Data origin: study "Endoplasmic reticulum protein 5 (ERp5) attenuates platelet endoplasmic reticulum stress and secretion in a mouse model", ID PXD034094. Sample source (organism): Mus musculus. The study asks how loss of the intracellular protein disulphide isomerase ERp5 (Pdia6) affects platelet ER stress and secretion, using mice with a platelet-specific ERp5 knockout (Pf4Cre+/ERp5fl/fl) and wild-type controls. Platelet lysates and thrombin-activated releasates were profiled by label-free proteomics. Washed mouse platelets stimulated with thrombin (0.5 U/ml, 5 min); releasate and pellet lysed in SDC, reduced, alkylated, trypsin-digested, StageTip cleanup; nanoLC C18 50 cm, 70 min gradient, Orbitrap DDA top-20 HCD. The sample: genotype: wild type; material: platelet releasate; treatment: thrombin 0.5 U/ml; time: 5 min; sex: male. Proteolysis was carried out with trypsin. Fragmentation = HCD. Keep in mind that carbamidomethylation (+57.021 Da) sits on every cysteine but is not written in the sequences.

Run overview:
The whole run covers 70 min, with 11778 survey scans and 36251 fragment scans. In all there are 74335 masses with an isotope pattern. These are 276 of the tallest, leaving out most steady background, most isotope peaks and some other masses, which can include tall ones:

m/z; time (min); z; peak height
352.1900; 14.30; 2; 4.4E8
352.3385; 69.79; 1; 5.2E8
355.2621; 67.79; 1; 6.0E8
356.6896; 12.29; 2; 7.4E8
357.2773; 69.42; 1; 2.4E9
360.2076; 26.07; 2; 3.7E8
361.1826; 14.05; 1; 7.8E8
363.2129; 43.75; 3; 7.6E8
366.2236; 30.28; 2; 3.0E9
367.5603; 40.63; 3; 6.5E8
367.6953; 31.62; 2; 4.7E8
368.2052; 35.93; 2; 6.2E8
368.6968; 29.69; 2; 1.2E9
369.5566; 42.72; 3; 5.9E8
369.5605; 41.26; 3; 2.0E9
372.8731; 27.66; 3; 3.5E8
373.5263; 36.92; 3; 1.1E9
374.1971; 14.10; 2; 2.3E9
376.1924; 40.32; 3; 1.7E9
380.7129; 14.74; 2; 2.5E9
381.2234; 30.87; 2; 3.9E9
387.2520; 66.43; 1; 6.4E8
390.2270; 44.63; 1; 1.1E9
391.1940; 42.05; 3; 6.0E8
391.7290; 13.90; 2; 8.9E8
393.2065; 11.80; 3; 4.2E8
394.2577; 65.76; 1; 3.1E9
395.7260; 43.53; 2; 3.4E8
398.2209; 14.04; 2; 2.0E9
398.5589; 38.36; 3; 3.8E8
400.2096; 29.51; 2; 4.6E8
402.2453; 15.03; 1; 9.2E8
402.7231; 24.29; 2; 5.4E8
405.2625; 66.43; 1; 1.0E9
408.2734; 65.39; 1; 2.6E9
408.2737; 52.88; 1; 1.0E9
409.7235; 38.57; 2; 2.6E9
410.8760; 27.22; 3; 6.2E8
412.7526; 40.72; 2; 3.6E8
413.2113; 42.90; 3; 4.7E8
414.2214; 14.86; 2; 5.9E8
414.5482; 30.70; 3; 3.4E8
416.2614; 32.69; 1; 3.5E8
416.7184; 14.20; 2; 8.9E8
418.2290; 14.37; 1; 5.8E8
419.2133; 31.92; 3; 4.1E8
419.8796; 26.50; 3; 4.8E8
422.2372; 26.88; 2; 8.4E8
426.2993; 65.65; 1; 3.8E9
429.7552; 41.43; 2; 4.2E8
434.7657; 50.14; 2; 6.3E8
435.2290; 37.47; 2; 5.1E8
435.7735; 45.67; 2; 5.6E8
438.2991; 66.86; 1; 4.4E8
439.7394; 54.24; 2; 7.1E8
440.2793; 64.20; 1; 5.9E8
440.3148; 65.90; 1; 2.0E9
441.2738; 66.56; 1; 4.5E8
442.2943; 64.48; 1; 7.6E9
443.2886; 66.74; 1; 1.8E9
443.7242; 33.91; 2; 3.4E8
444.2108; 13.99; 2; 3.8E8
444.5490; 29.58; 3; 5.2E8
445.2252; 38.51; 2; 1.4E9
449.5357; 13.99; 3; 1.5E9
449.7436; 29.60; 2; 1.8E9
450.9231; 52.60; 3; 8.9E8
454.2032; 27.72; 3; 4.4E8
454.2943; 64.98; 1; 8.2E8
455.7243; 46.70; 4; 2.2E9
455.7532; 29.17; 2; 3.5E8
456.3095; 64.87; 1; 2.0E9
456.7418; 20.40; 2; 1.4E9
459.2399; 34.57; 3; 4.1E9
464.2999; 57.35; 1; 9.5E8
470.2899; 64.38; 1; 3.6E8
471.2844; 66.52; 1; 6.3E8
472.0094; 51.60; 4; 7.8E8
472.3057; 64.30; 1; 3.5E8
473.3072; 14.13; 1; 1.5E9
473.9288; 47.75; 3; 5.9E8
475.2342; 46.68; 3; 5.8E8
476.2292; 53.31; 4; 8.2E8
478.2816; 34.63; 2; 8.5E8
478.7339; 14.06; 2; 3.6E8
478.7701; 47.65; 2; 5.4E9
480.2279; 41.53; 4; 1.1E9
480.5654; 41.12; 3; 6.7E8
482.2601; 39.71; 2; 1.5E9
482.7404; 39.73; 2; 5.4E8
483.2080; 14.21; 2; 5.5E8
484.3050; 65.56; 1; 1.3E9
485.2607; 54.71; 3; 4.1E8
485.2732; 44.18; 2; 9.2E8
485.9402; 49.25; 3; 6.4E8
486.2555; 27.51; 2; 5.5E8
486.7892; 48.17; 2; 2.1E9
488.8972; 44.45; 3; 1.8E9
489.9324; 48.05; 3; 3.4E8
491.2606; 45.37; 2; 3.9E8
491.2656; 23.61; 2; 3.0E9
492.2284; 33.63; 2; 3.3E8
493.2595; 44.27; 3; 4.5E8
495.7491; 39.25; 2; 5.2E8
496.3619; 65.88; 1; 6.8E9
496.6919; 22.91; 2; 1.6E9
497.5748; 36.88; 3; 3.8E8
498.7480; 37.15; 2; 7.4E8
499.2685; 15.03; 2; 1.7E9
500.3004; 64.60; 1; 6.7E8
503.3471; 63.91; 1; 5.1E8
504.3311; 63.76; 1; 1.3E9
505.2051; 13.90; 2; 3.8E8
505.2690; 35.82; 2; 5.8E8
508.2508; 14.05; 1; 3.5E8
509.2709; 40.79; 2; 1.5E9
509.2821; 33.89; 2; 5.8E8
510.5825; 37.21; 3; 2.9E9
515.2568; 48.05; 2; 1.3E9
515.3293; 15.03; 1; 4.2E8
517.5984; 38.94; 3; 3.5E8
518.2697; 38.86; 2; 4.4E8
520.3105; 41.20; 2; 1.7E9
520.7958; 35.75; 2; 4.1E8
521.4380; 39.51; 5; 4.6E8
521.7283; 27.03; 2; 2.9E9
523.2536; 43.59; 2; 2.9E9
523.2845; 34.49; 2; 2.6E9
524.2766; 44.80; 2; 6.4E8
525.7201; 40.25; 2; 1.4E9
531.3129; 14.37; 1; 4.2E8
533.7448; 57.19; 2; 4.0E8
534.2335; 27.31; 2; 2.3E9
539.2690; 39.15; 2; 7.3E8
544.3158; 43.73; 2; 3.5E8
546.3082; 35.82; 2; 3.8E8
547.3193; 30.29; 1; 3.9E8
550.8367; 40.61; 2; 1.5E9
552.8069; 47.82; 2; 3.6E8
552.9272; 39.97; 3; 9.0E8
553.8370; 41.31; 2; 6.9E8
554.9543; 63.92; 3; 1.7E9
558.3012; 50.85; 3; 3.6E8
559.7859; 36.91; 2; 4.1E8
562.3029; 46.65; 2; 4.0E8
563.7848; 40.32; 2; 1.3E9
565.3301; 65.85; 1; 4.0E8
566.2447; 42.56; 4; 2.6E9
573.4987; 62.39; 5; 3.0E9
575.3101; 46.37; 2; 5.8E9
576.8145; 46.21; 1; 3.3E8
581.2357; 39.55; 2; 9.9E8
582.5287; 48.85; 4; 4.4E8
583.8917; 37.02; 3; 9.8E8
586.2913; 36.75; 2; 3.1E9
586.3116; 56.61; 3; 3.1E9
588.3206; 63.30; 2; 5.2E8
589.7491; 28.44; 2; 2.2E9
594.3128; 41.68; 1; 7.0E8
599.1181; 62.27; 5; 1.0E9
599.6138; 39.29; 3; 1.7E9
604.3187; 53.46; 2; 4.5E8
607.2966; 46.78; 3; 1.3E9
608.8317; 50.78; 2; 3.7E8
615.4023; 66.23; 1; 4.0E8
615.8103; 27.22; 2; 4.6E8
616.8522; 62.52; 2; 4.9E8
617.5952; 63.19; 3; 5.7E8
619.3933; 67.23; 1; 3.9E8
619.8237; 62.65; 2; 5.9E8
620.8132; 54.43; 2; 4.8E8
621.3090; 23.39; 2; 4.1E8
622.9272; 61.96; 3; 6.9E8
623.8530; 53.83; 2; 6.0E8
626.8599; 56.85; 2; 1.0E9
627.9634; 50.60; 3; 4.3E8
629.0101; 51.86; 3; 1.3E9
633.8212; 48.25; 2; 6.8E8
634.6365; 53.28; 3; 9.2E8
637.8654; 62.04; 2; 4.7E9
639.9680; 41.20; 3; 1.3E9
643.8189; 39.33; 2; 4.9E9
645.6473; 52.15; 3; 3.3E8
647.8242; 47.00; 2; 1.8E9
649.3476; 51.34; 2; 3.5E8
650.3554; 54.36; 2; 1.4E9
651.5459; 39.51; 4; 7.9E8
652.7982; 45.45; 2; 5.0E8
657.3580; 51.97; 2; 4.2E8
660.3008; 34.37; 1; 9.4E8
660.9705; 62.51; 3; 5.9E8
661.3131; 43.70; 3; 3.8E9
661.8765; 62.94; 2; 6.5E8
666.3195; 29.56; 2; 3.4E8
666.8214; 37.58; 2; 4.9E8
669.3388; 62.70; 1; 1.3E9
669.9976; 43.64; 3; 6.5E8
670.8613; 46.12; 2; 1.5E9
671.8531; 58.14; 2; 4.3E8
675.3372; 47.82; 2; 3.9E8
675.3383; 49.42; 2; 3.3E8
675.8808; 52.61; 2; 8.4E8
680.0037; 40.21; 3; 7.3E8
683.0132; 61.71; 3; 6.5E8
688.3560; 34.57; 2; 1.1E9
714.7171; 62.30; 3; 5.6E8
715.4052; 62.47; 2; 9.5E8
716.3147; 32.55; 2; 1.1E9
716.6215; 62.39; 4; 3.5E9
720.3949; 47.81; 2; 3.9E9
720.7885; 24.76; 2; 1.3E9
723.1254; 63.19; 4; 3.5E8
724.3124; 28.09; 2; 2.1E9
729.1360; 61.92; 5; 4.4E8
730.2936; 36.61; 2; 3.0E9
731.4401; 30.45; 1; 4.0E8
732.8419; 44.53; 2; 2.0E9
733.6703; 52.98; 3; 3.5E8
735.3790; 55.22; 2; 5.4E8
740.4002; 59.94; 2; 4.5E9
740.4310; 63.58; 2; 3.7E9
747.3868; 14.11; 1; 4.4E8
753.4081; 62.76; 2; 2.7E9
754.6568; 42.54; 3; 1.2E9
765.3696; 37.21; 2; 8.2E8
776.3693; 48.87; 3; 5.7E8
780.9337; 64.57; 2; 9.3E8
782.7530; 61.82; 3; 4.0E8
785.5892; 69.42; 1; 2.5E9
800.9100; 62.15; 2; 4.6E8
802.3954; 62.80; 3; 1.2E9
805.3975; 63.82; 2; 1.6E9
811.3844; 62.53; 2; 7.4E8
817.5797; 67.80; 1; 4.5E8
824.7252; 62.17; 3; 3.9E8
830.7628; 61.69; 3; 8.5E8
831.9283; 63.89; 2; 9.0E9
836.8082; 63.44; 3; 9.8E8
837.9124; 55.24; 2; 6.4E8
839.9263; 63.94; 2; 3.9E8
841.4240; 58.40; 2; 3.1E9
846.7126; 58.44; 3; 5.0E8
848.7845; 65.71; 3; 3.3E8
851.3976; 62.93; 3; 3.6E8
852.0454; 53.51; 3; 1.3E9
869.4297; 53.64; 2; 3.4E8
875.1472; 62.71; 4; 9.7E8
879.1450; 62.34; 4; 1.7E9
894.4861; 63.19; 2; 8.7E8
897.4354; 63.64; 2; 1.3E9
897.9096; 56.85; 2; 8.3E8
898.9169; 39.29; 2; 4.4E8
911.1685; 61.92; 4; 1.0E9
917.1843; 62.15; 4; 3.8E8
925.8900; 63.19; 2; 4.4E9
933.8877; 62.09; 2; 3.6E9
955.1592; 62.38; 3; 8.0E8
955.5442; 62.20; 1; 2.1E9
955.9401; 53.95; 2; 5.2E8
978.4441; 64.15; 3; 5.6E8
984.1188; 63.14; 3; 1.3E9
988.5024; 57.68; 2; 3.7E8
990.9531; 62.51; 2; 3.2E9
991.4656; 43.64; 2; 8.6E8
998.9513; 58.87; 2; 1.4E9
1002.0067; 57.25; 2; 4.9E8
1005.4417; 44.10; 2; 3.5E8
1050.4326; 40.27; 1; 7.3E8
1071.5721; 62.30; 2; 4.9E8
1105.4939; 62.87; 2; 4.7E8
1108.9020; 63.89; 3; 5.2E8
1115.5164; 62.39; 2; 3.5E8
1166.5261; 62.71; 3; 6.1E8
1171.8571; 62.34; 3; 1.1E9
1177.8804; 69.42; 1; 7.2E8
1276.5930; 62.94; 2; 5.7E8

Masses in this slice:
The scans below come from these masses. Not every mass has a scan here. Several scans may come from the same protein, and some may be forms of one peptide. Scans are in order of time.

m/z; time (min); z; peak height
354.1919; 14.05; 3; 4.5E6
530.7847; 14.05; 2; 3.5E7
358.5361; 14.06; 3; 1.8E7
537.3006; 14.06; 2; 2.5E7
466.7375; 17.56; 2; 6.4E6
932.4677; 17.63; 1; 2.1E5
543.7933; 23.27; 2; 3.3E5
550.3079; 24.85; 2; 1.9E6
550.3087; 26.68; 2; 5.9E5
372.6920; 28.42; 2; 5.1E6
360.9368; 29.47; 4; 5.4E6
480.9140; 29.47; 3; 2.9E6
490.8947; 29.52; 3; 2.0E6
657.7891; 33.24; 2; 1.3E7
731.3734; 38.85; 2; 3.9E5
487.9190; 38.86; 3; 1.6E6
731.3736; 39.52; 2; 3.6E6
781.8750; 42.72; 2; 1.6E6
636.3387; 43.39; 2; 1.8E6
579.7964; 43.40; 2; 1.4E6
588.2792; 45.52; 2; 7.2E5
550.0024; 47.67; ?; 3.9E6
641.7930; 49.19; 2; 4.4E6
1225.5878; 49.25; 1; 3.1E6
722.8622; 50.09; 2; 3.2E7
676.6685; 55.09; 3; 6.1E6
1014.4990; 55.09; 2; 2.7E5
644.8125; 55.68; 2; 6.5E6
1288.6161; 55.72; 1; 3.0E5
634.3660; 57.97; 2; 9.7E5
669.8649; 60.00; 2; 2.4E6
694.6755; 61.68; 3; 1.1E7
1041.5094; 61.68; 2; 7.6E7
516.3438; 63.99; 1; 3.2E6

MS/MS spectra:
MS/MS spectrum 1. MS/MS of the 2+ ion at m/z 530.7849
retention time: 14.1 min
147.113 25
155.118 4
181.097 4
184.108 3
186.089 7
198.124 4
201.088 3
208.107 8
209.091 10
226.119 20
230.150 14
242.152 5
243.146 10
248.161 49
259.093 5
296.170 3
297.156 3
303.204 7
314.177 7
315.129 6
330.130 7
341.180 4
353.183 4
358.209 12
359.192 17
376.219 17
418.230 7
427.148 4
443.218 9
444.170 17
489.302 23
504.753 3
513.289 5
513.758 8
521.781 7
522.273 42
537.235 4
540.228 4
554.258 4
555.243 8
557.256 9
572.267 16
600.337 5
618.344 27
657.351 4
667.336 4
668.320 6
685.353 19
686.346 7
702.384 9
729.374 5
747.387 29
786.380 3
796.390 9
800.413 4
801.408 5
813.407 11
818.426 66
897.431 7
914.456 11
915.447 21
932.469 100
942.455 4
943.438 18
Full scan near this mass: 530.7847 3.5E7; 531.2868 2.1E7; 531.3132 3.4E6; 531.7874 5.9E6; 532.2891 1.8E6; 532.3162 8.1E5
Putative peptide: KNAEELQTK
P(correct): 0.99
Protein: Apolipoprotein A-IV (Apoa4, P06728)
Marked peaks: 147.113 [y1], 248.161 [y2], 376.219 [y3], 489.302 [y4], 618.344 [y5], 747.387 [y6], 818.426 [y7], 932.469 [y8], 243.146 [b2], 314.177 [b3], 443.218 [b4], 572.267 [b5], 685.353 [b6], 813.407 [b7], 914.456 [b8], 230.150 [y2-18], 358.209 [y3-18], 359.192 [y3-17], 600.337 [y5-18], 729.374 [y6-18], 800.413 [y7-18], 801.408 [y7-17], 915.447 [y8-17], 226.119 [b2-17], 296.170 [b3-18], 297.156 [b3-17], 554.258 [b5-18], 555.243 [b5-17], 667.336 [b6-18], 668.320 [b6-17], 796.390 [b7-17], 897.431 [b8-17], 657.351 [a6], 521.781 [precursor-18^2], 522.273 [precursor-17^2], 186.089 [internal NA], 201.088 [internal AE], 242.152 [internal LQ], 259.093 [internal EE], 315.129 [internal NAE], 330.130 [internal AEE], 444.170 [internal NAEE]

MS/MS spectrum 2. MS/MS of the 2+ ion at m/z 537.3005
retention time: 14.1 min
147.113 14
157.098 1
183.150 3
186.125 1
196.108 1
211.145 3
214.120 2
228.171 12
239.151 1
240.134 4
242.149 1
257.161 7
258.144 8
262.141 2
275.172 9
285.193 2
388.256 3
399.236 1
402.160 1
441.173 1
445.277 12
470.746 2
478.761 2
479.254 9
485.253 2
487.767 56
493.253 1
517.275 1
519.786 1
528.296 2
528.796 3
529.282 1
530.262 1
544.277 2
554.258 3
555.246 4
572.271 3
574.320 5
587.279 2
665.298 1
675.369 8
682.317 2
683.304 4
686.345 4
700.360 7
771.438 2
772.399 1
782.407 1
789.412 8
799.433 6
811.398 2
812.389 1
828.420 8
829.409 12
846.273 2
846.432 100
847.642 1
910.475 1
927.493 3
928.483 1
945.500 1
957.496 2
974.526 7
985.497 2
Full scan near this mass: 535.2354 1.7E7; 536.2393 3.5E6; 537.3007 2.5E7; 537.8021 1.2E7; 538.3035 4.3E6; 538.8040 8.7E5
Putative peptide: VKGNTEGLQK
P(correct): 0.99
Protein: Apolipoprotein A-IV (Apoa4, P06728)
Marked peaks: 147.113 [y1], 275.172 [y2], 388.256 [y3], 445.277 [y4], 574.320 [y5], 675.369 [y6], 789.412 [y7], 846.432 [y8], 974.526 [y9], 487.767 [y9^2], 228.171 [b2], 285.193 [b3], 399.236 [b4], 686.345 [b7], 799.433 [b8], 927.493 [b9], 257.161 [y2-18], 258.144 [y2-17], 828.420 [y8-18], 829.409 [y8-17], 957.496 [y9-17], 478.761 [y9-18^2], 479.254 [y9-17^2], 211.145 [b2-17], 782.407 [b8-17], 771.438 [a8], 528.296 [precursor-18^2], 186.125 [internal KG], 242.149 [internal LQ], 402.160 [internal GNTE]

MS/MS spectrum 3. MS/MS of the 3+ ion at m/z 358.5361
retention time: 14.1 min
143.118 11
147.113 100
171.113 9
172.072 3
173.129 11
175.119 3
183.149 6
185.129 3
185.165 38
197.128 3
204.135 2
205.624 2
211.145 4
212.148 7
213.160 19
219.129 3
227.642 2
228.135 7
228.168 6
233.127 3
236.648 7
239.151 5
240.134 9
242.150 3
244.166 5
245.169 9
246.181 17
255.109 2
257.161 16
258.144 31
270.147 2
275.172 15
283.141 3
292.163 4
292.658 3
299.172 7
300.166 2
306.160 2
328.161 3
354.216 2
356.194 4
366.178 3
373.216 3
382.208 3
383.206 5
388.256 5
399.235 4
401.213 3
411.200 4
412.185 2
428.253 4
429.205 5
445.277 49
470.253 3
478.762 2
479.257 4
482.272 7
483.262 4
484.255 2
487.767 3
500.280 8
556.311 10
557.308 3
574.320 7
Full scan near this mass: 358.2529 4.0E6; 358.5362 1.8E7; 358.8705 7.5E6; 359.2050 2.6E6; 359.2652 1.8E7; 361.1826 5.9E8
The same neutral mass as scan 2, at another charge and at about the same time. The peaks in common include that scan's b2, b4, y1, y2, y3, y4, y5 and y9^2.
Putative peptide: VKGNTEGLQK
P(correct): 0.99
Protein: Apolipoprotein A-IV (Apoa4, P06728)
Marked peaks: 147.113 [y1], 275.172 [y2], 388.256 [y3], 445.277 [y4], 574.320 [y5], 487.767 [y9^2], 228.168 [b2], 399.235 [b4], 500.280 [b5], 257.161 [y2-18], 258.144 [y2-17], 428.253 [y4-17], 556.311 [y5-18], 478.762 [y9-18^2], 479.257 [y9-17^2], 211.145 [b2-17], 382.208 [b4-17], 482.272 [b5-18], 306.160 [b6-18^2], 143.118 [internal GL-28], 171.113 [internal GL], 172.072 [internal GN], 242.150 [internal LQ], 299.172 [internal GLQ], 300.166 [internal KGN], 401.213 [internal KGNT]

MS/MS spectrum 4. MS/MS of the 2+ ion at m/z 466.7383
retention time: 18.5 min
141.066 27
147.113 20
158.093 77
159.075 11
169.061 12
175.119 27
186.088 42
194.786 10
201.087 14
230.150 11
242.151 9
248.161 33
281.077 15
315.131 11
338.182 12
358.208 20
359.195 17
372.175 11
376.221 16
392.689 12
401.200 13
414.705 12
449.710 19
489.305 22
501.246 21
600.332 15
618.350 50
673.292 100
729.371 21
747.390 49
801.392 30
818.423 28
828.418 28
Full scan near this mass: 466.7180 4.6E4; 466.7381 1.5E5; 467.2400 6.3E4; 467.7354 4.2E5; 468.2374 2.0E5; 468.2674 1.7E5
Against scan 1, this peptide measures about 128.09 Da lighter. Recurring here: that scan's y1, y2, y3, y4, y5, y6 and y7. Shifted by that mass: scan 1's b3 to 186.088 (b2 here), b4 to 315.131 (b3 here).
Putative peptide: NAEELQTK
P(correct): 0.99
Protein: Apolipoprotein A-IV (Apoa4, P06728)
Marked peaks: 147.113 [y1], 248.161 [y2], 376.221 [y3], 489.305 [y4], 618.350 [y5], 747.390 [y6], 818.423 [y7], 186.088 [b2], 315.131 [b3], 230.150 [y2-18], 358.208 [y3-18], 359.195 [y3-17], 600.332 [y5-18], 401.200 [y7-17^2], 169.061 [b2-17], 158.093 [a2], 201.087 [internal AE], 242.151 [internal LQ], 372.175 [internal EEL]

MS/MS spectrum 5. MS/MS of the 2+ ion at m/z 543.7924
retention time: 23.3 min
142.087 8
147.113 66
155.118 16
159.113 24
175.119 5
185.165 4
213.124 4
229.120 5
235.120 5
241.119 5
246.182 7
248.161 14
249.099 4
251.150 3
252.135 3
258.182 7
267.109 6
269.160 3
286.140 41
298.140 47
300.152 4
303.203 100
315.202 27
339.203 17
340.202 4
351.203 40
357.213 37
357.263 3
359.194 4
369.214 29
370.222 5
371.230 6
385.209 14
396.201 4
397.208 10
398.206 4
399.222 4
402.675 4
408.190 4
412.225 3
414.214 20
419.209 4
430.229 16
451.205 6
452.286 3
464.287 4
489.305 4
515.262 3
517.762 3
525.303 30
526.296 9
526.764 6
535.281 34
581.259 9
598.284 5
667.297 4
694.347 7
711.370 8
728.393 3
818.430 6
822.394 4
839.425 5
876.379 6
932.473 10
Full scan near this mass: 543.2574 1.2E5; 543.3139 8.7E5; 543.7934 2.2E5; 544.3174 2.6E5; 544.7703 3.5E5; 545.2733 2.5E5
Compared with scan 1, the neutral mass is about 26.02 Da heavier. Shared peaks include scan 1's y1, y2, y4, y7 and y8. Shifted by that mass: that scan's b2 to 269.160, b5 to 598.284, b6 to 711.370, b7 to 839.425.
Putative peptide: [Delta:H(2)C(2)]-KNAEELQTK
P(correct): 0.90
Protein: Apolipoprotein A-IV (Apoa4, P06728)
Marked peaks: 147.113 [y1], 248.161 [y2], 489.305 [y4], 818.430 [y7], 932.473 [y8], 155.118 [b1], 269.160 [b2], 340.202 [b3], 235.120 [b4^2], 598.284 [b5], 711.370 [b6], 839.425 [b7], 359.194 [y3-17], 251.150 [b2-18], 252.135 [b2-17], 581.259 [b5-17], 694.347 [b6-17], 822.394 [b7-17], 535.281 [precursor-17^2]

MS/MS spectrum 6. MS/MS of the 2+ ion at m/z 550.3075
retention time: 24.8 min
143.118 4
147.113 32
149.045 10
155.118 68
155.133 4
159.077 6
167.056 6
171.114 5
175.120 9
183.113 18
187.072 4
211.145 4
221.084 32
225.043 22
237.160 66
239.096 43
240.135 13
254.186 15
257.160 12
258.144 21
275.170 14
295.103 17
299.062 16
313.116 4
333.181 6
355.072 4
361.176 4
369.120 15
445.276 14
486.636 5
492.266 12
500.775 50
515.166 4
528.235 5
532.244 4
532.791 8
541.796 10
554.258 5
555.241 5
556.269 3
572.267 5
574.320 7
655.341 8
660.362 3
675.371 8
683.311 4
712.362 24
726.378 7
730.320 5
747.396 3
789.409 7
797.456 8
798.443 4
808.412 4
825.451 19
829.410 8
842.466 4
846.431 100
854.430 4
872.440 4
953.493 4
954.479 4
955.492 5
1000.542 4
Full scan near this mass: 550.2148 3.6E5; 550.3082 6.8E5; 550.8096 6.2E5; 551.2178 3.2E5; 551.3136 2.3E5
Putative peptide: not identified

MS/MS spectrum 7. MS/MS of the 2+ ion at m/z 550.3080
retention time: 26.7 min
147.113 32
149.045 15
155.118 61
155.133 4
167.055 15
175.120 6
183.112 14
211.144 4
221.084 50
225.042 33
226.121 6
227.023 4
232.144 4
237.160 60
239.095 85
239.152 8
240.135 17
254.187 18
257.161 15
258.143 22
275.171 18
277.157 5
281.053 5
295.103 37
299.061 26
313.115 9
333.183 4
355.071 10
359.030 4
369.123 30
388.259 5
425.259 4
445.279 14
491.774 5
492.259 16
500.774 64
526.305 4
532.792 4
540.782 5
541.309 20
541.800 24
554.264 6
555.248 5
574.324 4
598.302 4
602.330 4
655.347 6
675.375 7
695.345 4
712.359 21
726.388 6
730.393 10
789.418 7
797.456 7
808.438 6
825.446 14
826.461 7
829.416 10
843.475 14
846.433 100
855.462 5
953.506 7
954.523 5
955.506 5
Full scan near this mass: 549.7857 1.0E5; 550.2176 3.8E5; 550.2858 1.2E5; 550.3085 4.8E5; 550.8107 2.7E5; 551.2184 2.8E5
Against scan 3, this peptide measures about 26.01 Da heavier. Recurring here: that scan's y1, y2, y3, y4 and y5. Moved by the same mass: that scan's b2 to 254.187, b5 to 526.305.
Putative peptide: [Delta:H(2)C(2)]-VKGNTEGLQK
P(correct): 0.80
Protein: Apolipoprotein A-IV (Apoa4, P06728), if the peptide is right
Marked peaks: 147.113 [y1], 275.171 [y2], 388.259 [y3], 445.279 [y4], 574.324 [y5], 675.375 [y6], 789.418 [y7], 846.433 [y8], 254.187 [b2], 526.305 [b5], 655.347 [b6], 712.359 [b7], 825.446 [b8], 953.506 [b9], 257.161 [y2-18], 258.143 [y2-17], 829.416 [y8-17], 237.160 [b2-17], 695.345 [b7-17], 797.456 [a8], 541.309 [precursor-18^2], 541.800 [precursor-17^2]

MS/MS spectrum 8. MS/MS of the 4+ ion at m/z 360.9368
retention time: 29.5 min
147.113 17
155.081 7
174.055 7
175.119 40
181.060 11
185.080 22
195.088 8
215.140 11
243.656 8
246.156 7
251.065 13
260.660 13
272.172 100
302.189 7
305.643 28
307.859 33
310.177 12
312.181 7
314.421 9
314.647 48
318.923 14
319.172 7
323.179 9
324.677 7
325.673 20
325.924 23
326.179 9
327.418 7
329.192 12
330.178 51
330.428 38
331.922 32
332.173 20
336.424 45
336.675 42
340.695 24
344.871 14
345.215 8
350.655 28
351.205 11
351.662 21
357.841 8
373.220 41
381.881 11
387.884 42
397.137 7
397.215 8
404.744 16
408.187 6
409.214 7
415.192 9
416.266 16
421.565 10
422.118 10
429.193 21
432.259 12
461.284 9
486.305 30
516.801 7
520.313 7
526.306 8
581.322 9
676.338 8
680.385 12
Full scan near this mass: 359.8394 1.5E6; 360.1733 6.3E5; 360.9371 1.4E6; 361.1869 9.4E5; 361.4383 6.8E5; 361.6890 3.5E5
Putative peptide: NM[Oxidation]EELKGHLTPR
P(correct): 0.99
Protein: Apolipoprotein A-IV (Apoa4, P06728)
Marked peaks: 175.119 [y1], 272.172 [y2], 373.220 [y3], 486.305 [y4], 243.656 [y4^2], 312.181 [y5^2], 680.385 [y6], 340.695 [y6^2], 404.744 [y7^2], 461.284 [y8^2], 307.859 [y8^3], 516.801 [y9-18^2], 581.322 [y10-18^2]

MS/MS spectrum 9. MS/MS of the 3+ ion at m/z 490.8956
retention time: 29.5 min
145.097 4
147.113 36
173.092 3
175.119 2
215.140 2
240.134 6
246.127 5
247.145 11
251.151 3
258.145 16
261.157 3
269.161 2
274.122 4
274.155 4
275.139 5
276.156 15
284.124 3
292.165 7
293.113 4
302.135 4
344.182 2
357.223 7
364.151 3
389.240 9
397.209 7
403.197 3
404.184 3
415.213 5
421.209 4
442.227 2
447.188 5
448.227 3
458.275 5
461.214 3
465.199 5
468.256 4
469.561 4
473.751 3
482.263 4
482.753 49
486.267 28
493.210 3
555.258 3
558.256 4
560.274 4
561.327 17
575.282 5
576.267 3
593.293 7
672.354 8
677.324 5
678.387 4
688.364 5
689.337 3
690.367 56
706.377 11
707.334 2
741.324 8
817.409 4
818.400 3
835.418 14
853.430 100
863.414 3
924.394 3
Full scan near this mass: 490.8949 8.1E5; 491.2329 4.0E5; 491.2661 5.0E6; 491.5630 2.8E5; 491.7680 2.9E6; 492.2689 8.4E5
Putative peptide: RTVEPM[Oxidation]GEM[Oxidation]FNK
P(correct): 0.99
Protein: Apolipoprotein A-IV (Apoa4, P06728)
Marked peaks: 147.113 [y1], 261.157 [y2], 555.258 [y4], 741.324 [y6], 493.210 [y8^2], 357.223 [b3], 486.267 [b4], 292.165 [b5^2], 677.324 [y6-64], 468.256 [b4-18], 458.275 [a4], 469.561 [precursor-64^3]
Probably mixed in: KYEATLEK/2 at m/z 491.26, with 276.156 [y2], 389.240 [y3], 421.209 [b3], 561.327 [y5], 593.293 [b5], 690.367 [y6], 706.377 [b6], 835.418 [b7], 853.430 [y7]

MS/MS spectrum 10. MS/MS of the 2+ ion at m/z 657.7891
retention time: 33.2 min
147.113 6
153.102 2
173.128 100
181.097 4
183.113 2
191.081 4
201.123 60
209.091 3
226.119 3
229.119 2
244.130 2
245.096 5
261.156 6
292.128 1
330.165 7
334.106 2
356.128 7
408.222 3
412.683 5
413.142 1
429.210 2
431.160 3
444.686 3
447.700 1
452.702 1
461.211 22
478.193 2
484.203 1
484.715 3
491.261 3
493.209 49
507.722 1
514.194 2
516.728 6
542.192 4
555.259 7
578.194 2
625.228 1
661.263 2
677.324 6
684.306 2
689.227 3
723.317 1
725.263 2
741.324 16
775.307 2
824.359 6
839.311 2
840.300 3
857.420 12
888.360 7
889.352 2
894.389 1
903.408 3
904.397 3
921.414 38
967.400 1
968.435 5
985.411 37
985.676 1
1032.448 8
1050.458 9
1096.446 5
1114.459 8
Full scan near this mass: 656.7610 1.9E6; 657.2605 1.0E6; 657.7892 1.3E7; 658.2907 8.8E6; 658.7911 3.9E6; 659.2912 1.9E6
Compared with scan 9, the neutral mass is about 156.10 Da lighter. Shared peaks include scan 9's y1, y2, y4, y6 and y8^2. Moved by the same mass: that scan's b3 to 201.123 (b2 here), b4 to 330.165 (b3 here).
Putative peptide: TVEPM[Oxidation]GEM[Oxidation]FNK
P(correct): 0.99
Protein: Apolipoprotein A-IV (Apoa4, P06728)
Marked peaks: 147.113 [y1], 261.156 [y2], 408.222 [y3], 555.259 [y4], 684.306 [y5], 741.324 [y6], 888.360 [y7], 444.686 [y7^2], 985.411 [y8], 493.209 [y8^2], 1114.459 [y9], 201.123 [b2], 330.165 [b3], 244.130 [y2-17], 491.261 [y4-64], 677.324 [y6-64], 723.317 [y6-18], 824.359 [y7-64], 412.683 [y7-64^2], 921.414 [y8-64], 967.400 [y8-18], 461.211 [y8-64^2], 484.203 [y8-18^2], 1050.458 [y9-64], 1096.446 [y9-18], 183.113 [b2-18], 889.352 [b8-18], 173.128 [a2], 229.119 [internal VE], 245.096 [internal PM[Oxidation]], 334.106 [internal M[Oxidation]GE], 431.160 [internal EPM[Oxidation]G], 578.194 [internal PM[Oxidation]GEM[Oxidation]], 725.263 [internal PM[Oxidation]GEM[Oxidation]F]

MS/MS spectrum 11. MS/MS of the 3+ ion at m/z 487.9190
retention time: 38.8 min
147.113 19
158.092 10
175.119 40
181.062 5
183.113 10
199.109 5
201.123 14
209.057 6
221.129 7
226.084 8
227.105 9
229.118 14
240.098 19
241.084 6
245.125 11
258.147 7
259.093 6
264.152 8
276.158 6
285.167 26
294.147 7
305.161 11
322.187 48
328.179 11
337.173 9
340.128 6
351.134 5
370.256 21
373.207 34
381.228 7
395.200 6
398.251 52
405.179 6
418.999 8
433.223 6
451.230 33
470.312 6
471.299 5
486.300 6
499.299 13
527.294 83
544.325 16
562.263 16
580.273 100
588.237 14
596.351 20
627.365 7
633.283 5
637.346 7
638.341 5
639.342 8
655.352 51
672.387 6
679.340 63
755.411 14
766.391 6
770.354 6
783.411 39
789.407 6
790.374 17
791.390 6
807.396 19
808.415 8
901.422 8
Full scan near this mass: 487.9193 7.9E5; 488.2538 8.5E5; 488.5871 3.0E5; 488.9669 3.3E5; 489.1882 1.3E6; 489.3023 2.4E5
Putative peptide: RQLEQQVEEFR
P(correct): 0.99
Protein: Apolipoprotein A-IV (Apoa4, P06728)
Marked peaks: 175.119 [y1], 322.187 [y2], 451.230 [y3], 580.273 [y4], 679.340 [y5], 807.396 [y6], 285.167 [b2], 398.251 [b3], 527.294 [b4], 264.152 [b4^2], 655.352 [b5], 328.179 [b5^2], 783.411 [b6], 158.092 [y1-17], 305.161 [y2-17], 433.223 [y3-18], 562.263 [y4-18], 790.374 [y6-17], 395.200 [y6-18^2], 381.228 [b3-17], 637.346 [b5-18], 766.391 [b6-17], 370.256 [a3], 499.299 [a4], 755.411 [a6], 201.123 [internal VE-28], 229.118 [internal VE], 241.084 [internal EE-18], 259.093 [internal EE]

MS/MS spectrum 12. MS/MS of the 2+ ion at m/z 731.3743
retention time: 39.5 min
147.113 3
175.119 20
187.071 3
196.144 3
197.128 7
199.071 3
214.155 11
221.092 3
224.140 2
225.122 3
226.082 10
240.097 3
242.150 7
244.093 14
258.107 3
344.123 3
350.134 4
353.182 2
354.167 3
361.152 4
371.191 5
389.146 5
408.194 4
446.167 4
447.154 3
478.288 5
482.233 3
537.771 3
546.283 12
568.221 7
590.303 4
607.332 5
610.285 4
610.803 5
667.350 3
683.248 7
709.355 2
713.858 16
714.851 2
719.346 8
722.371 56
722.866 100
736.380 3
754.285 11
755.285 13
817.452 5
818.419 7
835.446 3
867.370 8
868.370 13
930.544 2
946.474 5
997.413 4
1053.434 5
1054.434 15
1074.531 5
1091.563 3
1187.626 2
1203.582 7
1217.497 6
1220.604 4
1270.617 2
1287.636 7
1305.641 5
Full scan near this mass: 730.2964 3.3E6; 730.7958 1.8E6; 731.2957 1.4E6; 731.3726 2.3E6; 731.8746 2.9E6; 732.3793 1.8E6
Putative peptide: QLEQQVEEFRR
P(correct): 0.99
Protein: Apolipoprotein A-IV (Apoa4, P06728)
Marked peaks: 175.119 [y1], 478.288 [y3], 607.332 [y4], 736.380 [y5], 835.446 [y6], 1091.563 [y8], 546.283 [y8^2], 1220.604 [y9], 610.803 [y9^2], 667.350 [y10^2], 242.150 [b2], 371.191 [b3], 1287.636 [b10], 590.303 [y4-17], 719.346 [y5-17], 818.419 [y6-17], 946.474 [y7-17], 1074.531 [y8-17], 537.771 [y8-17^2], 1203.582 [y9-17], 224.140 [b2-18], 225.122 [b2-17], 353.182 [b3-18], 354.167 [b3-17], 482.233 [b4-17], 610.285 [b5-17], 709.355 [b6-17], 1270.617 [b10-17], 214.155 [a2], 722.371 [precursor-18^2], 722.866 [precursor-17^2], 240.097 [internal EQ-18], 258.107 [internal EQ]
Probably mixed in: ENYGELADCCTK/2 at m/z 730.29, with 147.113 [y1], 244.093 [b2], 408.194 [y3], 568.221 [y4], 683.248 [y5], 754.285 [y6], 867.370 [y7], 1053.434 [y9]

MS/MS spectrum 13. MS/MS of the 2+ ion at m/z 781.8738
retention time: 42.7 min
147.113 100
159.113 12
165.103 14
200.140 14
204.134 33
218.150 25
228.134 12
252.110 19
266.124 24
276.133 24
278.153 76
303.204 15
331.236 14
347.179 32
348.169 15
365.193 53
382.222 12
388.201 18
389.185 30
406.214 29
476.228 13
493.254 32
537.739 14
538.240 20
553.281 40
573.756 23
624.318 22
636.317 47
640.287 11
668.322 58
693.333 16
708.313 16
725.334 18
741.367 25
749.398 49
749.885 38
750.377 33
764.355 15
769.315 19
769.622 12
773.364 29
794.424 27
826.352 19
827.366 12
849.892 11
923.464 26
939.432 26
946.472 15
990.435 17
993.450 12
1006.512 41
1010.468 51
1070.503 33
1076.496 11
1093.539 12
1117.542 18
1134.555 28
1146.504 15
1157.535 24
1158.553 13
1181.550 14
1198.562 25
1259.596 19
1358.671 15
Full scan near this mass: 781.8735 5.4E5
Putative peptide: LNHQM[Oxidation]EGLAFQMK
P(correct): 0.99
Protein: Apolipoprotein A-IV (Apoa4, P06728)
Marked peaks: 147.113 [y1], 278.153 [y2], 406.214 [y3], 553.281 [y4], 624.318 [y5], 794.424 [y7], 923.464 [y8], 1070.503 [y9], 1198.562 [y10], 725.334 [y12^2], 228.134 [b2], 365.193 [b3], 493.254 [b4], 640.287 [b5], 826.352 [b7], 939.432 [b8], 1010.468 [b9], 1157.535 [b10], 388.201 [y3-18], 389.185 [y3-17], 1134.555 [y10-64], 693.333 [y12-64^2], 347.179 [b3-18], 348.169 [b3-17], 476.228 [b4-17], 946.472 [b9-64], 993.450 [b9-17], 1093.539 [b10-64], 200.140 [a2], 773.364 [precursor-17^2], 252.110 [internal NH], 266.124 [internal HQ], 276.133 [internal FQ]

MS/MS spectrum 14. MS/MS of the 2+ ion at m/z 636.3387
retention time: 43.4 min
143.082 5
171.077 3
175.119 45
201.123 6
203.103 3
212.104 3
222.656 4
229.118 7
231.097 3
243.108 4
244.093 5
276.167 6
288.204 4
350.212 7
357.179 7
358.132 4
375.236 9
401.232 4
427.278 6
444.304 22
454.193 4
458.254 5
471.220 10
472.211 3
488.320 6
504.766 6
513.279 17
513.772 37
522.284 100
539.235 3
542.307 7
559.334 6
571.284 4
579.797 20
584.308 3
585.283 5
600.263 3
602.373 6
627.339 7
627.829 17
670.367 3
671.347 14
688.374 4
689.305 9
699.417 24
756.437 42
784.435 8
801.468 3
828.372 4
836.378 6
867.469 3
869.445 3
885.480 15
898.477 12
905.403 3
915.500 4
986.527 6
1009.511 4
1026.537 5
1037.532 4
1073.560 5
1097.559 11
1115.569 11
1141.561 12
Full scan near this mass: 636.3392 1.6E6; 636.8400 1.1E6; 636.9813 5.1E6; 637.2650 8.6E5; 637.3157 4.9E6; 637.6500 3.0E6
Putative peptide: IDQNLEDLRR
P(correct): 0.99
Protein: Apolipoprotein A-IV (Apoa4, P06728)
Marked peaks: 175.119 [y1], 444.304 [y3], 559.334 [y4], 688.374 [y5], 401.232 [y6^2], 915.500 [y7], 458.254 [y7^2], 522.284 [y8^2], 579.797 [y9^2], 229.118 [b2], 357.179 [b3], 471.220 [b4], 584.308 [b5], 828.372 [b7], 1097.559 [b9], 427.278 [y3-17], 542.307 [y4-17], 670.367 [y5-18], 671.347 [y5-17], 784.435 [y6-17], 898.477 [y7-17], 1026.537 [y8-17], 513.279 [y8-18^2], 513.772 [y8-17^2], 1141.561 [y9-17], 571.284 [y9-17^2], 454.193 [b4-17], 201.123 [a2], 627.339 [precursor-18^2], 627.829 [precursor-17^2], 243.108 [internal QN], 244.093 [internal DQ]

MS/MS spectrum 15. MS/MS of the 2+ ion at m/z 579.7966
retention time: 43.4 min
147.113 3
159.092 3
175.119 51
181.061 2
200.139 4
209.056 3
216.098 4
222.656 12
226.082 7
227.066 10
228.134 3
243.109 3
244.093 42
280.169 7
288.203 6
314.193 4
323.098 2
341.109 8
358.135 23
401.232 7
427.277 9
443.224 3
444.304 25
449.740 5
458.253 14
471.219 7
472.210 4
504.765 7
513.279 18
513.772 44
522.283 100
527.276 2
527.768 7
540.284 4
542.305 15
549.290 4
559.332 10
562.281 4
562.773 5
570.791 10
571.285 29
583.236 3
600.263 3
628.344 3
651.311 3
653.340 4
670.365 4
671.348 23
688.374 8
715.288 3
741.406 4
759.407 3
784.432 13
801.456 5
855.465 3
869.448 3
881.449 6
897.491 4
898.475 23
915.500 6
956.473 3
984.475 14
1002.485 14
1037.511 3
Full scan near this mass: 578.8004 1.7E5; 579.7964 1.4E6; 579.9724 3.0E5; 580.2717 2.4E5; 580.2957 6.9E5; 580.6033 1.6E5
Compared with scan 14, this peptide measures about 113.08 Da lighter. The two peak together, so the shorter may have broken off the longer in the ion source. Recurring here: that scan's y1, y3, y4, y5, y6^2, y7, y7^2 and y8^2. Moved by the same mass: scan 14's b3 to 244.093 (b2 here), b4 to 358.135 (b3 here), b5 to 471.219 (b4 here), b7 to 715.288 (b6 here), b9 to 984.475 (b8 here).
Putative peptide: DQNLEDLRR
P(correct): 0.99
Protein: Apolipoprotein A-IV (Apoa4, P06728)
Marked peaks: 175.119 [y1], 444.304 [y3], 559.332 [y4], 280.169 [y4^2], 688.374 [y5], 801.456 [y6], 401.232 [y6^2], 915.500 [y7], 458.253 [y7^2], 522.283 [y8^2], 244.093 [b2], 358.135 [b3], 471.219 [b4], 600.263 [b5], 715.288 [b6], 984.475 [b8], 314.193 [y2-17], 427.277 [y3-17], 542.305 [y4-17], 670.365 [y5-18], 671.348 [y5-17], 784.432 [y6-17], 897.491 [y7-18], 898.475 [y7-17], 449.740 [y7-17^2], 513.279 [y8-18^2], 513.772 [y8-17^2], 226.082 [b2-18], 227.066 [b2-17], 341.109 [b3-17], 583.236 [b5-17], 216.098 [a2], 443.224 [a4], 956.473 [a8], 570.791 [precursor-18^2], 571.285 [precursor-17^2], 200.139 [internal NL-28], 228.134 [internal NL], 243.109 [internal QN]

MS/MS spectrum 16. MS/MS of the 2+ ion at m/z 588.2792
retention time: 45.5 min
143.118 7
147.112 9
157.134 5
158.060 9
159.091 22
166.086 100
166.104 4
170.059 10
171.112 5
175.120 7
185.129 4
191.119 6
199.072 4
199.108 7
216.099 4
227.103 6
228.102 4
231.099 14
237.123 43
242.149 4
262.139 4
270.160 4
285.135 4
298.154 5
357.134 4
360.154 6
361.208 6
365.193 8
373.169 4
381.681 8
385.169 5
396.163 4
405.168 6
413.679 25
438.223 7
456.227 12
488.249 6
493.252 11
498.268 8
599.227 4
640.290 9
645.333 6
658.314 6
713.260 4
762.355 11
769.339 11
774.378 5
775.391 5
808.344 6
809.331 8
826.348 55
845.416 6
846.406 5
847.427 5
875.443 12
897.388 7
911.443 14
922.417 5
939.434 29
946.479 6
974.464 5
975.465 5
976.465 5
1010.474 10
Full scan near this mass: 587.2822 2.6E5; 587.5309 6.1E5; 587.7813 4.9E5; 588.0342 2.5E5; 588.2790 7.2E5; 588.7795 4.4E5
Compared with scan 13, the neutral mass is about 387.19 Da lighter. Recurring here: that scan's b3, b4, b5, b7, b8 and b9. Moved by the same mass: that scan's y4 to 166.086 (y1 here), y5 to 237.123 (y2 here).
Putative peptide: LNHQM[Oxidation]EGLAF
P(correct): 0.99
Protein: Apolipoprotein A-IV (Apoa4, P06728)
Marked peaks: 166.086 [y1], 237.123 [y2], 365.193 [b3], 493.252 [b4], 640.290 [b5], 385.169 [b6^2], 826.348 [b7], 413.679 [b7^2], 939.434 [b8], 1010.474 [b9], 762.355 [b7-64], 808.344 [b7-18], 809.331 [b7-17], 405.168 [b7-17^2], 875.443 [b8-64], 922.417 [b8-17], 946.479 [b9-64], 911.443 [a8], 143.118 [internal GL-28], 157.134 [internal LA-28], 171.112 [internal GL], 185.129 [internal LA], 242.149 [internal GLA]

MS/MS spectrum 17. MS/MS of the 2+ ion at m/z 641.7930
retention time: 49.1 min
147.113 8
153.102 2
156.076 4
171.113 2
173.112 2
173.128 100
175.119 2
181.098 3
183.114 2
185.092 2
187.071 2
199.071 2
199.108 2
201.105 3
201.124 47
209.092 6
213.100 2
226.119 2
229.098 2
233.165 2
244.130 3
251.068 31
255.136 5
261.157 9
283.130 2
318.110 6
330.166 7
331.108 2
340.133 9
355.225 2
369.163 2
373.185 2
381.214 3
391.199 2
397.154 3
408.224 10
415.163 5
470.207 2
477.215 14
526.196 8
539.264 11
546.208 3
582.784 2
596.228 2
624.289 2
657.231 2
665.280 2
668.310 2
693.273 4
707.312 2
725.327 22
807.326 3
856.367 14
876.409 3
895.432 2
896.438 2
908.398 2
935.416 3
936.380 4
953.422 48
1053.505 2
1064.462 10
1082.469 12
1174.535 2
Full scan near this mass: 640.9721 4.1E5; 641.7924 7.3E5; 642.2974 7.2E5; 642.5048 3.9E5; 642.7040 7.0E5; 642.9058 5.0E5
Compared with scan 10, the neutral mass is about 31.99 Da lighter. Recurring here: that scan's b2, b3, y1, y2 and y3. Moved by the same mass, divided by the ion's charge: that scan's y7 to 856.367, y8 to 953.422, y8^2 to 477.215, y9 to 1082.469.
Putative peptide: TVEPMGEMFNK
P(correct): 0.99
Protein: Apolipoprotein A-IV (Apoa4, P06728)
Marked peaks: 147.113 [y1], 261.157 [y2], 408.224 [y3], 539.264 [y4], 668.310 [y5], 725.327 [y6], 856.367 [y7], 953.422 [y8], 477.215 [y8^2], 1082.469 [y9], 201.124 [b2], 330.166 [b3], 244.130 [y2-17], 391.199 [y3-17], 707.312 [y6-18], 935.416 [y8-18], 1064.462 [y9-18], 183.114 [b2-18], 173.128 [a2], 187.071 [internal GE], 318.110 [internal MGE], 415.163 [internal EPMG], 546.208 [internal PMGEM], 693.273 [internal PMGEMF]

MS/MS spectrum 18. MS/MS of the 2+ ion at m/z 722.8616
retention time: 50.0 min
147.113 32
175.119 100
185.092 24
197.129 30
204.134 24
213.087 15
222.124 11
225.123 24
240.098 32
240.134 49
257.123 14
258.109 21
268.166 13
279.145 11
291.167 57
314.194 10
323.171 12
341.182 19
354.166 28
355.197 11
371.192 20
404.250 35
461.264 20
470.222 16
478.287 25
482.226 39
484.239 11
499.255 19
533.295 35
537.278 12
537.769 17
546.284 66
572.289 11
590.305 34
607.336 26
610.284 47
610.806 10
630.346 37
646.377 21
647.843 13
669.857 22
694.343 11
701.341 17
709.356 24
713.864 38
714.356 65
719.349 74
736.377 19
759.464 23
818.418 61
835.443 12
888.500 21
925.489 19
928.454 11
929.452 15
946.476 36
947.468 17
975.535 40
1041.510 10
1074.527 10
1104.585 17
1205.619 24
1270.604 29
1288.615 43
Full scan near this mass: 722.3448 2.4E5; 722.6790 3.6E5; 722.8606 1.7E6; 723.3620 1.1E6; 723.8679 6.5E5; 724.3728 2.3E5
Against scan 12, this peptide measures about 17.03 Da lighter. Shared peaks include scan 12's y1, y3, y4, y5, y6, y8^2 and y9^2. Shifted by that mass: that scan's b2 to 225.123, b3 to 354.166, b10 to 1270.604.
Putative peptide: [Gln->pyro-Glu]-QLEQQVEEFRR
P(correct): 0.99
Protein: Apolipoprotein A-IV (Apoa4, P06728)
Marked peaks: 175.119 [y1], 478.287 [y3], 607.336 [y4], 736.377 [y5], 835.443 [y6], 546.284 [y8^2], 610.806 [y9^2], 225.123 [b2], 354.166 [b3], 482.226 [b4], 610.284 [b5], 709.356 [b6], 1270.604 [b10], 314.194 [y2-17], 461.264 [y3-17], 590.305 [y4-17], 719.349 [y5-17], 818.418 [y6-17], 946.476 [y7-17], 1074.527 [y8-17], 537.278 [y8-18^2], 537.769 [y8-17^2], 197.129 [a2], 713.864 [precursor-18^2], 714.356 [precursor-17^2], 240.098 [internal EQ-18], 257.123 [internal QQ], 258.109 [internal EQ], 371.192 [internal LEQ], 499.255 [internal LEQQ]

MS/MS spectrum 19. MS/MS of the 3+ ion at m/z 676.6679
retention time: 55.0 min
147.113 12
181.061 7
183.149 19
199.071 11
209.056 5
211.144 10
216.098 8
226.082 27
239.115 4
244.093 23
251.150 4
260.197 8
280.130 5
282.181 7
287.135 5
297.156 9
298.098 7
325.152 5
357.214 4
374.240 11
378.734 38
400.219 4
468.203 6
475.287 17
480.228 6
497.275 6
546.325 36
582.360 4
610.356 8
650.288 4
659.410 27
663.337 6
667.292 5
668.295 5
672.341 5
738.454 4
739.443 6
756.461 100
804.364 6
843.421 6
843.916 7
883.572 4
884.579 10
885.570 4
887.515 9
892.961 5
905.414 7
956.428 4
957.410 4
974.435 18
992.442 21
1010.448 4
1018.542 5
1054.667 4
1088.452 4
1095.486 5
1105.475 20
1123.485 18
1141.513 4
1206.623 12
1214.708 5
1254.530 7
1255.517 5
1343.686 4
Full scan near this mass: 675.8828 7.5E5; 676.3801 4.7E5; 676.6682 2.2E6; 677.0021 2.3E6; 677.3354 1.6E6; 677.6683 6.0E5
Putative peptide: ENVDNLHTSMMPLATNLK
P(correct): 0.99
Protein: Apolipoprotein A-IV (Apoa4, P06728)
Marked peaks: 147.113 [y1], 260.197 [y2], 374.240 [y3], 475.287 [y4], 546.325 [y5], 659.410 [y6], 756.461 [y7], 378.734 [y7^2], 1018.542 [y9], 1206.623 [y11], 1343.686 [y12], 672.341 [y12^2], 843.421 [y15^2], 892.961 [y16^2], 244.093 [b2], 1010.448 [b9], 357.214 [y3-17], 738.454 [y7-18], 663.337 [y12-18^2], 226.082 [b2-18], 325.152 [b3-18], 668.295 [b6-17], 804.364 [b7-18], 905.414 [b8-18], 992.442 [b9-18], 1123.485 [b10-18], 1254.530 [b11-18], 1255.517 [b11-17], 216.098 [a2], 183.149 [internal PL-28], 211.144 [internal PL], 239.115 [internal HT], 251.150 [internal LH], 282.181 [internal PLA], 287.135 [internal ATN], 400.219 [internal LATN], 497.275 [internal PLATN], 610.356 [internal PLATNL], 843.916 [y15^2+i]

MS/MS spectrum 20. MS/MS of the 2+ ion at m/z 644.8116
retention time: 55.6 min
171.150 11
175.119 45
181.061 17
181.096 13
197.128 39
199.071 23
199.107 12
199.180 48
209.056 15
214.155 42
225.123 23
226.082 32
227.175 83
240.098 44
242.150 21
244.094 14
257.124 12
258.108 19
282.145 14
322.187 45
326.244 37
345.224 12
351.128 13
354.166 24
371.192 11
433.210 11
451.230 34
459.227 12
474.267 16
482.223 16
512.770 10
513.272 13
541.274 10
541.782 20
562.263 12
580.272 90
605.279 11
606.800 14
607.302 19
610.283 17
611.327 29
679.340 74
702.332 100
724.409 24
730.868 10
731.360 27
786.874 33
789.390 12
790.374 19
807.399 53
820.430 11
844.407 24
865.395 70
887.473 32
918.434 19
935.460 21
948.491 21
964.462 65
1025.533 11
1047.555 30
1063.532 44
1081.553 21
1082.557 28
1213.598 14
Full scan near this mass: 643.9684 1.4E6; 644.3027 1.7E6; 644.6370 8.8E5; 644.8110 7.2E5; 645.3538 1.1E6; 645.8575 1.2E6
Against scan 18, this peptide measures about 156.10 Da lighter. Shared peaks include that scan's b2, b3, b4, b5 and y1. Shifted by that mass: scan 18's y3 to 322.187 (y2 here), y4 to 451.230 (y3 here), y5 to 580.272 (y4 here), y6 to 679.340 (y5 here).
Putative peptide: [Gln->pyro-Glu]-QLEQQVEEFR
P(correct): 0.99
Protein: Apolipoprotein A-IV (Apoa4, P06728)
Marked peaks: 175.119 [y1], 322.187 [y2], 451.230 [y3], 580.272 [y4], 679.340 [y5], 807.399 [y6], 935.460 [y7], 225.123 [b2], 354.166 [b3], 482.223 [b4], 610.283 [b5], 562.263 [y4-18], 789.390 [y6-18], 790.374 [y6-17], 918.434 [y7-17], 459.227 [y7-18^2], 197.128 [a2], 371.192 [internal LEQ]

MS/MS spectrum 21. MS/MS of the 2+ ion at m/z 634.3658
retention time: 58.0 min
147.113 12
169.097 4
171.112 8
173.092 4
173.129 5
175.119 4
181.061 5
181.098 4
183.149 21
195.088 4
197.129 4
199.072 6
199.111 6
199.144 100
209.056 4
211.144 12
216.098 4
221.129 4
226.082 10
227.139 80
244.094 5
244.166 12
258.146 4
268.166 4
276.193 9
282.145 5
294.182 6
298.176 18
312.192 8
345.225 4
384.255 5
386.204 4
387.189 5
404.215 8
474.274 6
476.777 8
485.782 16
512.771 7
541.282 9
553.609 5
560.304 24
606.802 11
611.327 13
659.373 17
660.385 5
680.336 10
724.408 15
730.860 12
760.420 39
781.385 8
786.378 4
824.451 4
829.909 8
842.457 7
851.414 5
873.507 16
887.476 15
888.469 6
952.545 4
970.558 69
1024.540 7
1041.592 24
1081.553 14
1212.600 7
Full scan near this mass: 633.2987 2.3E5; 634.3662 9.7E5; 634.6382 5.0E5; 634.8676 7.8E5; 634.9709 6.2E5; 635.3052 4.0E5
Putative peptide: [Delta:H(2)C(2)]-SLAPLTVGVQEK
P(correct): 0.80
Protein: Apolipoprotein A-IV (Apoa4, P06728), if the peptide is right
Marked peaks: 147.113 [y1], 404.215 [y3], 560.304 [y5], 659.373 [y6], 760.420 [y7], 873.507 [y8], 970.558 [y9], 485.782 [y9^2], 1041.592 [y10], 227.139 [b2], 298.176 [b3], 258.146 [y2-18], 386.204 [y3-18], 387.189 [y3-17], 952.545 [y9-18], 476.777 [y9-18^2], 199.144 [a2], 169.097 [internal AP], 183.149 [internal PL-28], 211.144 [internal PL], 294.182 [internal PLT-18], 312.192 [internal PLT]

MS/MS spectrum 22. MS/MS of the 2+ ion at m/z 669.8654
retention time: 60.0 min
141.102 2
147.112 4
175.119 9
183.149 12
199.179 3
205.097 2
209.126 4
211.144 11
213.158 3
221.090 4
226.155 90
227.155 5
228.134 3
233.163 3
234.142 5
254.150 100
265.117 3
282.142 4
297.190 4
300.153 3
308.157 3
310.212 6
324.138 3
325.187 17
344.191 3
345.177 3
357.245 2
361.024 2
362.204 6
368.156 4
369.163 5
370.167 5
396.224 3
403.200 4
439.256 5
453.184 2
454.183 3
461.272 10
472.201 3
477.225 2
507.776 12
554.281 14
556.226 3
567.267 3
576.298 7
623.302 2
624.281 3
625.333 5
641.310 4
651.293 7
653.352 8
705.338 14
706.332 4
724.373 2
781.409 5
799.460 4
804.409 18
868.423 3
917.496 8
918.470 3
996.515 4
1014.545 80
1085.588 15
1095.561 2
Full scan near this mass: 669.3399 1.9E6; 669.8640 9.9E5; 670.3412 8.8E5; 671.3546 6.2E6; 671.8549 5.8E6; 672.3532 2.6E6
Putative peptide: [Delta:H(2)C(2)]-NLAPLVEDVQSK
P(correct): 0.85
Protein: Apolipoprotein A-IV (Apoa4, P06728)
Marked peaks: 147.112 [y1], 234.142 [y2], 362.204 [y3], 461.272 [y4], 576.298 [y5], 705.338 [y6], 804.409 [y7], 917.496 [y8], 1014.545 [y9], 507.776 [y9^2], 1085.588 [y10], 254.150 [b2], 325.187 [b3], 344.191 [y3-18], 345.177 [y3-17], 308.157 [b3-17], 226.155 [a2], 297.190 [a3], 183.149 [internal PL-28], 211.144 [internal PL], 213.158 [internal LV], 228.134 [internal VQ], 310.212 [internal PLV], 439.256 [internal PLVE], 472.201 [internal EDVQ], 554.281 [internal PLVED], 653.352 [internal PLVEDV], 227.155 [a2+i]

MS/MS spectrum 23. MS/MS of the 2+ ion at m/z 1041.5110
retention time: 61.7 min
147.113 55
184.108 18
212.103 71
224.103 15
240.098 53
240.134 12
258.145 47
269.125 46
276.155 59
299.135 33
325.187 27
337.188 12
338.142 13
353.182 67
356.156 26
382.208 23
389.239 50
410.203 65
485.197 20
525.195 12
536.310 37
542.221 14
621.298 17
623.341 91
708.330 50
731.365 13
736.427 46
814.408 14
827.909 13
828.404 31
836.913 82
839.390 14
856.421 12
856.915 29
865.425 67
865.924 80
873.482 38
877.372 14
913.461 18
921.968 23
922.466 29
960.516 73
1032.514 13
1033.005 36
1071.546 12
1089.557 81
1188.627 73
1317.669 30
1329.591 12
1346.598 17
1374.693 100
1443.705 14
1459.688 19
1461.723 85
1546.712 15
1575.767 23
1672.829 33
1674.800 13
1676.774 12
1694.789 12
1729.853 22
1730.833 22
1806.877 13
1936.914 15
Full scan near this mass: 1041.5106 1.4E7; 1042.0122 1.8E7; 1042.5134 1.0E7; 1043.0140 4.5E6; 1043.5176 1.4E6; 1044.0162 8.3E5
Putative peptide: [Gln->pyro-Glu]-QQLGPNSGEVESHLSFLEK
P(correct): 0.99
Protein: Apolipoprotein A-IV (Apoa4, P06728)
Marked peaks: 147.113 [y1], 276.155 [y2], 389.239 [y3], 536.310 [y4], 623.341 [y5], 736.427 [y6], 873.482 [y7], 960.516 [y8], 1089.557 [y9], 1188.627 [y10], 1317.669 [y11], 1374.693 [y12], 1461.723 [y13], 731.365 [y13^2], 1575.767 [y14], 1672.829 [y15], 836.913 [y15^2], 1729.853 [y16], 865.425 [y16^2], 921.968 [y17^2], 240.098 [b2], 353.182 [b3], 410.203 [b4], 621.298 [b6], 708.330 [b7], 1346.598 [b13], 1459.688 [b14], 1546.712 [b15], 1806.877 [b17], 258.145 [y2-18], 1071.546 [y9-18], 1443.705 [y13-18], 827.909 [y15-18^2], 828.404 [y15-17^2], 856.421 [y16-18^2], 856.915 [y16-17^2], 913.461 [y17-17^2], 877.372 [b9-17], 212.103 [a2], 325.187 [a3], 382.208 [a4], 1032.514 [precursor-18^2], 1033.005 [precursor-17^2], 269.125 [internal GPN], 299.135 [internal PNS], 356.156 [internal GPNS], 485.197 [internal PNSGE], 865.924 [y16^2+i], 922.466 [y17^2+i]

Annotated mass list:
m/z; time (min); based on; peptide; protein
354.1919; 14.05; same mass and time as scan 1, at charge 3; KNAEELQTK; Apoa4
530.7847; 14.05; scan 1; KNAEELQTK; Apoa4
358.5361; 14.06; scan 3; VKGNTEGLQK; Apoa4
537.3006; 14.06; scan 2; VKGNTEGLQK; Apoa4
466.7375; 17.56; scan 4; NAEELQTK; Apoa4
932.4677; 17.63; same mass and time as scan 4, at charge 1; NAEELQTK; Apoa4
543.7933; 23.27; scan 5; [Delta:H(2)C(2)]-KNAEELQTK; Apoa4
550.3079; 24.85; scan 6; not assigned; -
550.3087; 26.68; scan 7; [Delta:H(2)C(2)]-VKGNTEGLQK (uncertain); Apoa4, if the peptide is right
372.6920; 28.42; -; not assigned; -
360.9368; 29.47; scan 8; NM[Oxidation]EELKGHLTPR; Apoa4
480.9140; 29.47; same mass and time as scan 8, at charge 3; NM[Oxidation]EELKGHLTPR; Apoa4
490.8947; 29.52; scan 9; RTVEPM[Oxidation]GEM[Oxidation]FNK; Apoa4
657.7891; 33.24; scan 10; TVEPM[Oxidation]GEM[Oxidation]FNK; Apoa4
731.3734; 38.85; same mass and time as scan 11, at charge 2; RQLEQQVEEFR; Apoa4
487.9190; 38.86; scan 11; RQLEQQVEEFR; Apoa4
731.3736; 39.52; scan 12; QLEQQVEEFRR; Apoa4
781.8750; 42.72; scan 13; LNHQM[Oxidation]EGLAFQMK; Apoa4
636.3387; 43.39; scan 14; IDQNLEDLRR; Apoa4
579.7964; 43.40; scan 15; DQNLEDLRR; Apoa4
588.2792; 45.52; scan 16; LNHQM[Oxidation]EGLAF; Apoa4
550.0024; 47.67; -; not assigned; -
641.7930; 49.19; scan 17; TVEPMGEMFNK; Apoa4
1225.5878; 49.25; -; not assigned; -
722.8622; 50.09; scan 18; [Gln->pyro-Glu]-QLEQQVEEFRR; Apoa4
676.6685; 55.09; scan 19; ENVDNLHTSMMPLATNLK; Apoa4
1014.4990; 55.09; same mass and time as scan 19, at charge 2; ENVDNLHTSMMPLATNLK; Apoa4
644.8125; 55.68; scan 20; [Gln->pyro-Glu]-QLEQQVEEFR; Apoa4
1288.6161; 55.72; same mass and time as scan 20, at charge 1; [Gln->pyro-Glu]-QLEQQVEEFR; Apoa4
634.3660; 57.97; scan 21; [Delta:H(2)C(2)]-SLAPLTVGVQEK (uncertain); Apoa4, if the peptide is right
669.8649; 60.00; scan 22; [Delta:H(2)C(2)]-NLAPLVEDVQSK; Apoa4
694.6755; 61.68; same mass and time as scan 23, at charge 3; [Gln->pyro-Glu]-QQLGPNSGEVESHLSFLEK; Apoa4
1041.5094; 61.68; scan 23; [Gln->pyro-Glu]-QQLGPNSGEVESHLSFLEK; Apoa4
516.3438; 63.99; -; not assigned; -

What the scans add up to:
- Scans 1, 2, 3, 4, 5, 8, 9, 10, 11, 12, 13, 14, 15, 16, 17, 18, 19, 20, 22 and 23: 16 peptides of Apolipoprotein A-IV (Apoa4, P06728). These scans cover residues 170-187, 193-204, 212-221, 234-255, 266-287, 294-316 and 327-345 of its 395 residues. Scans 7 and 21 may belong here too.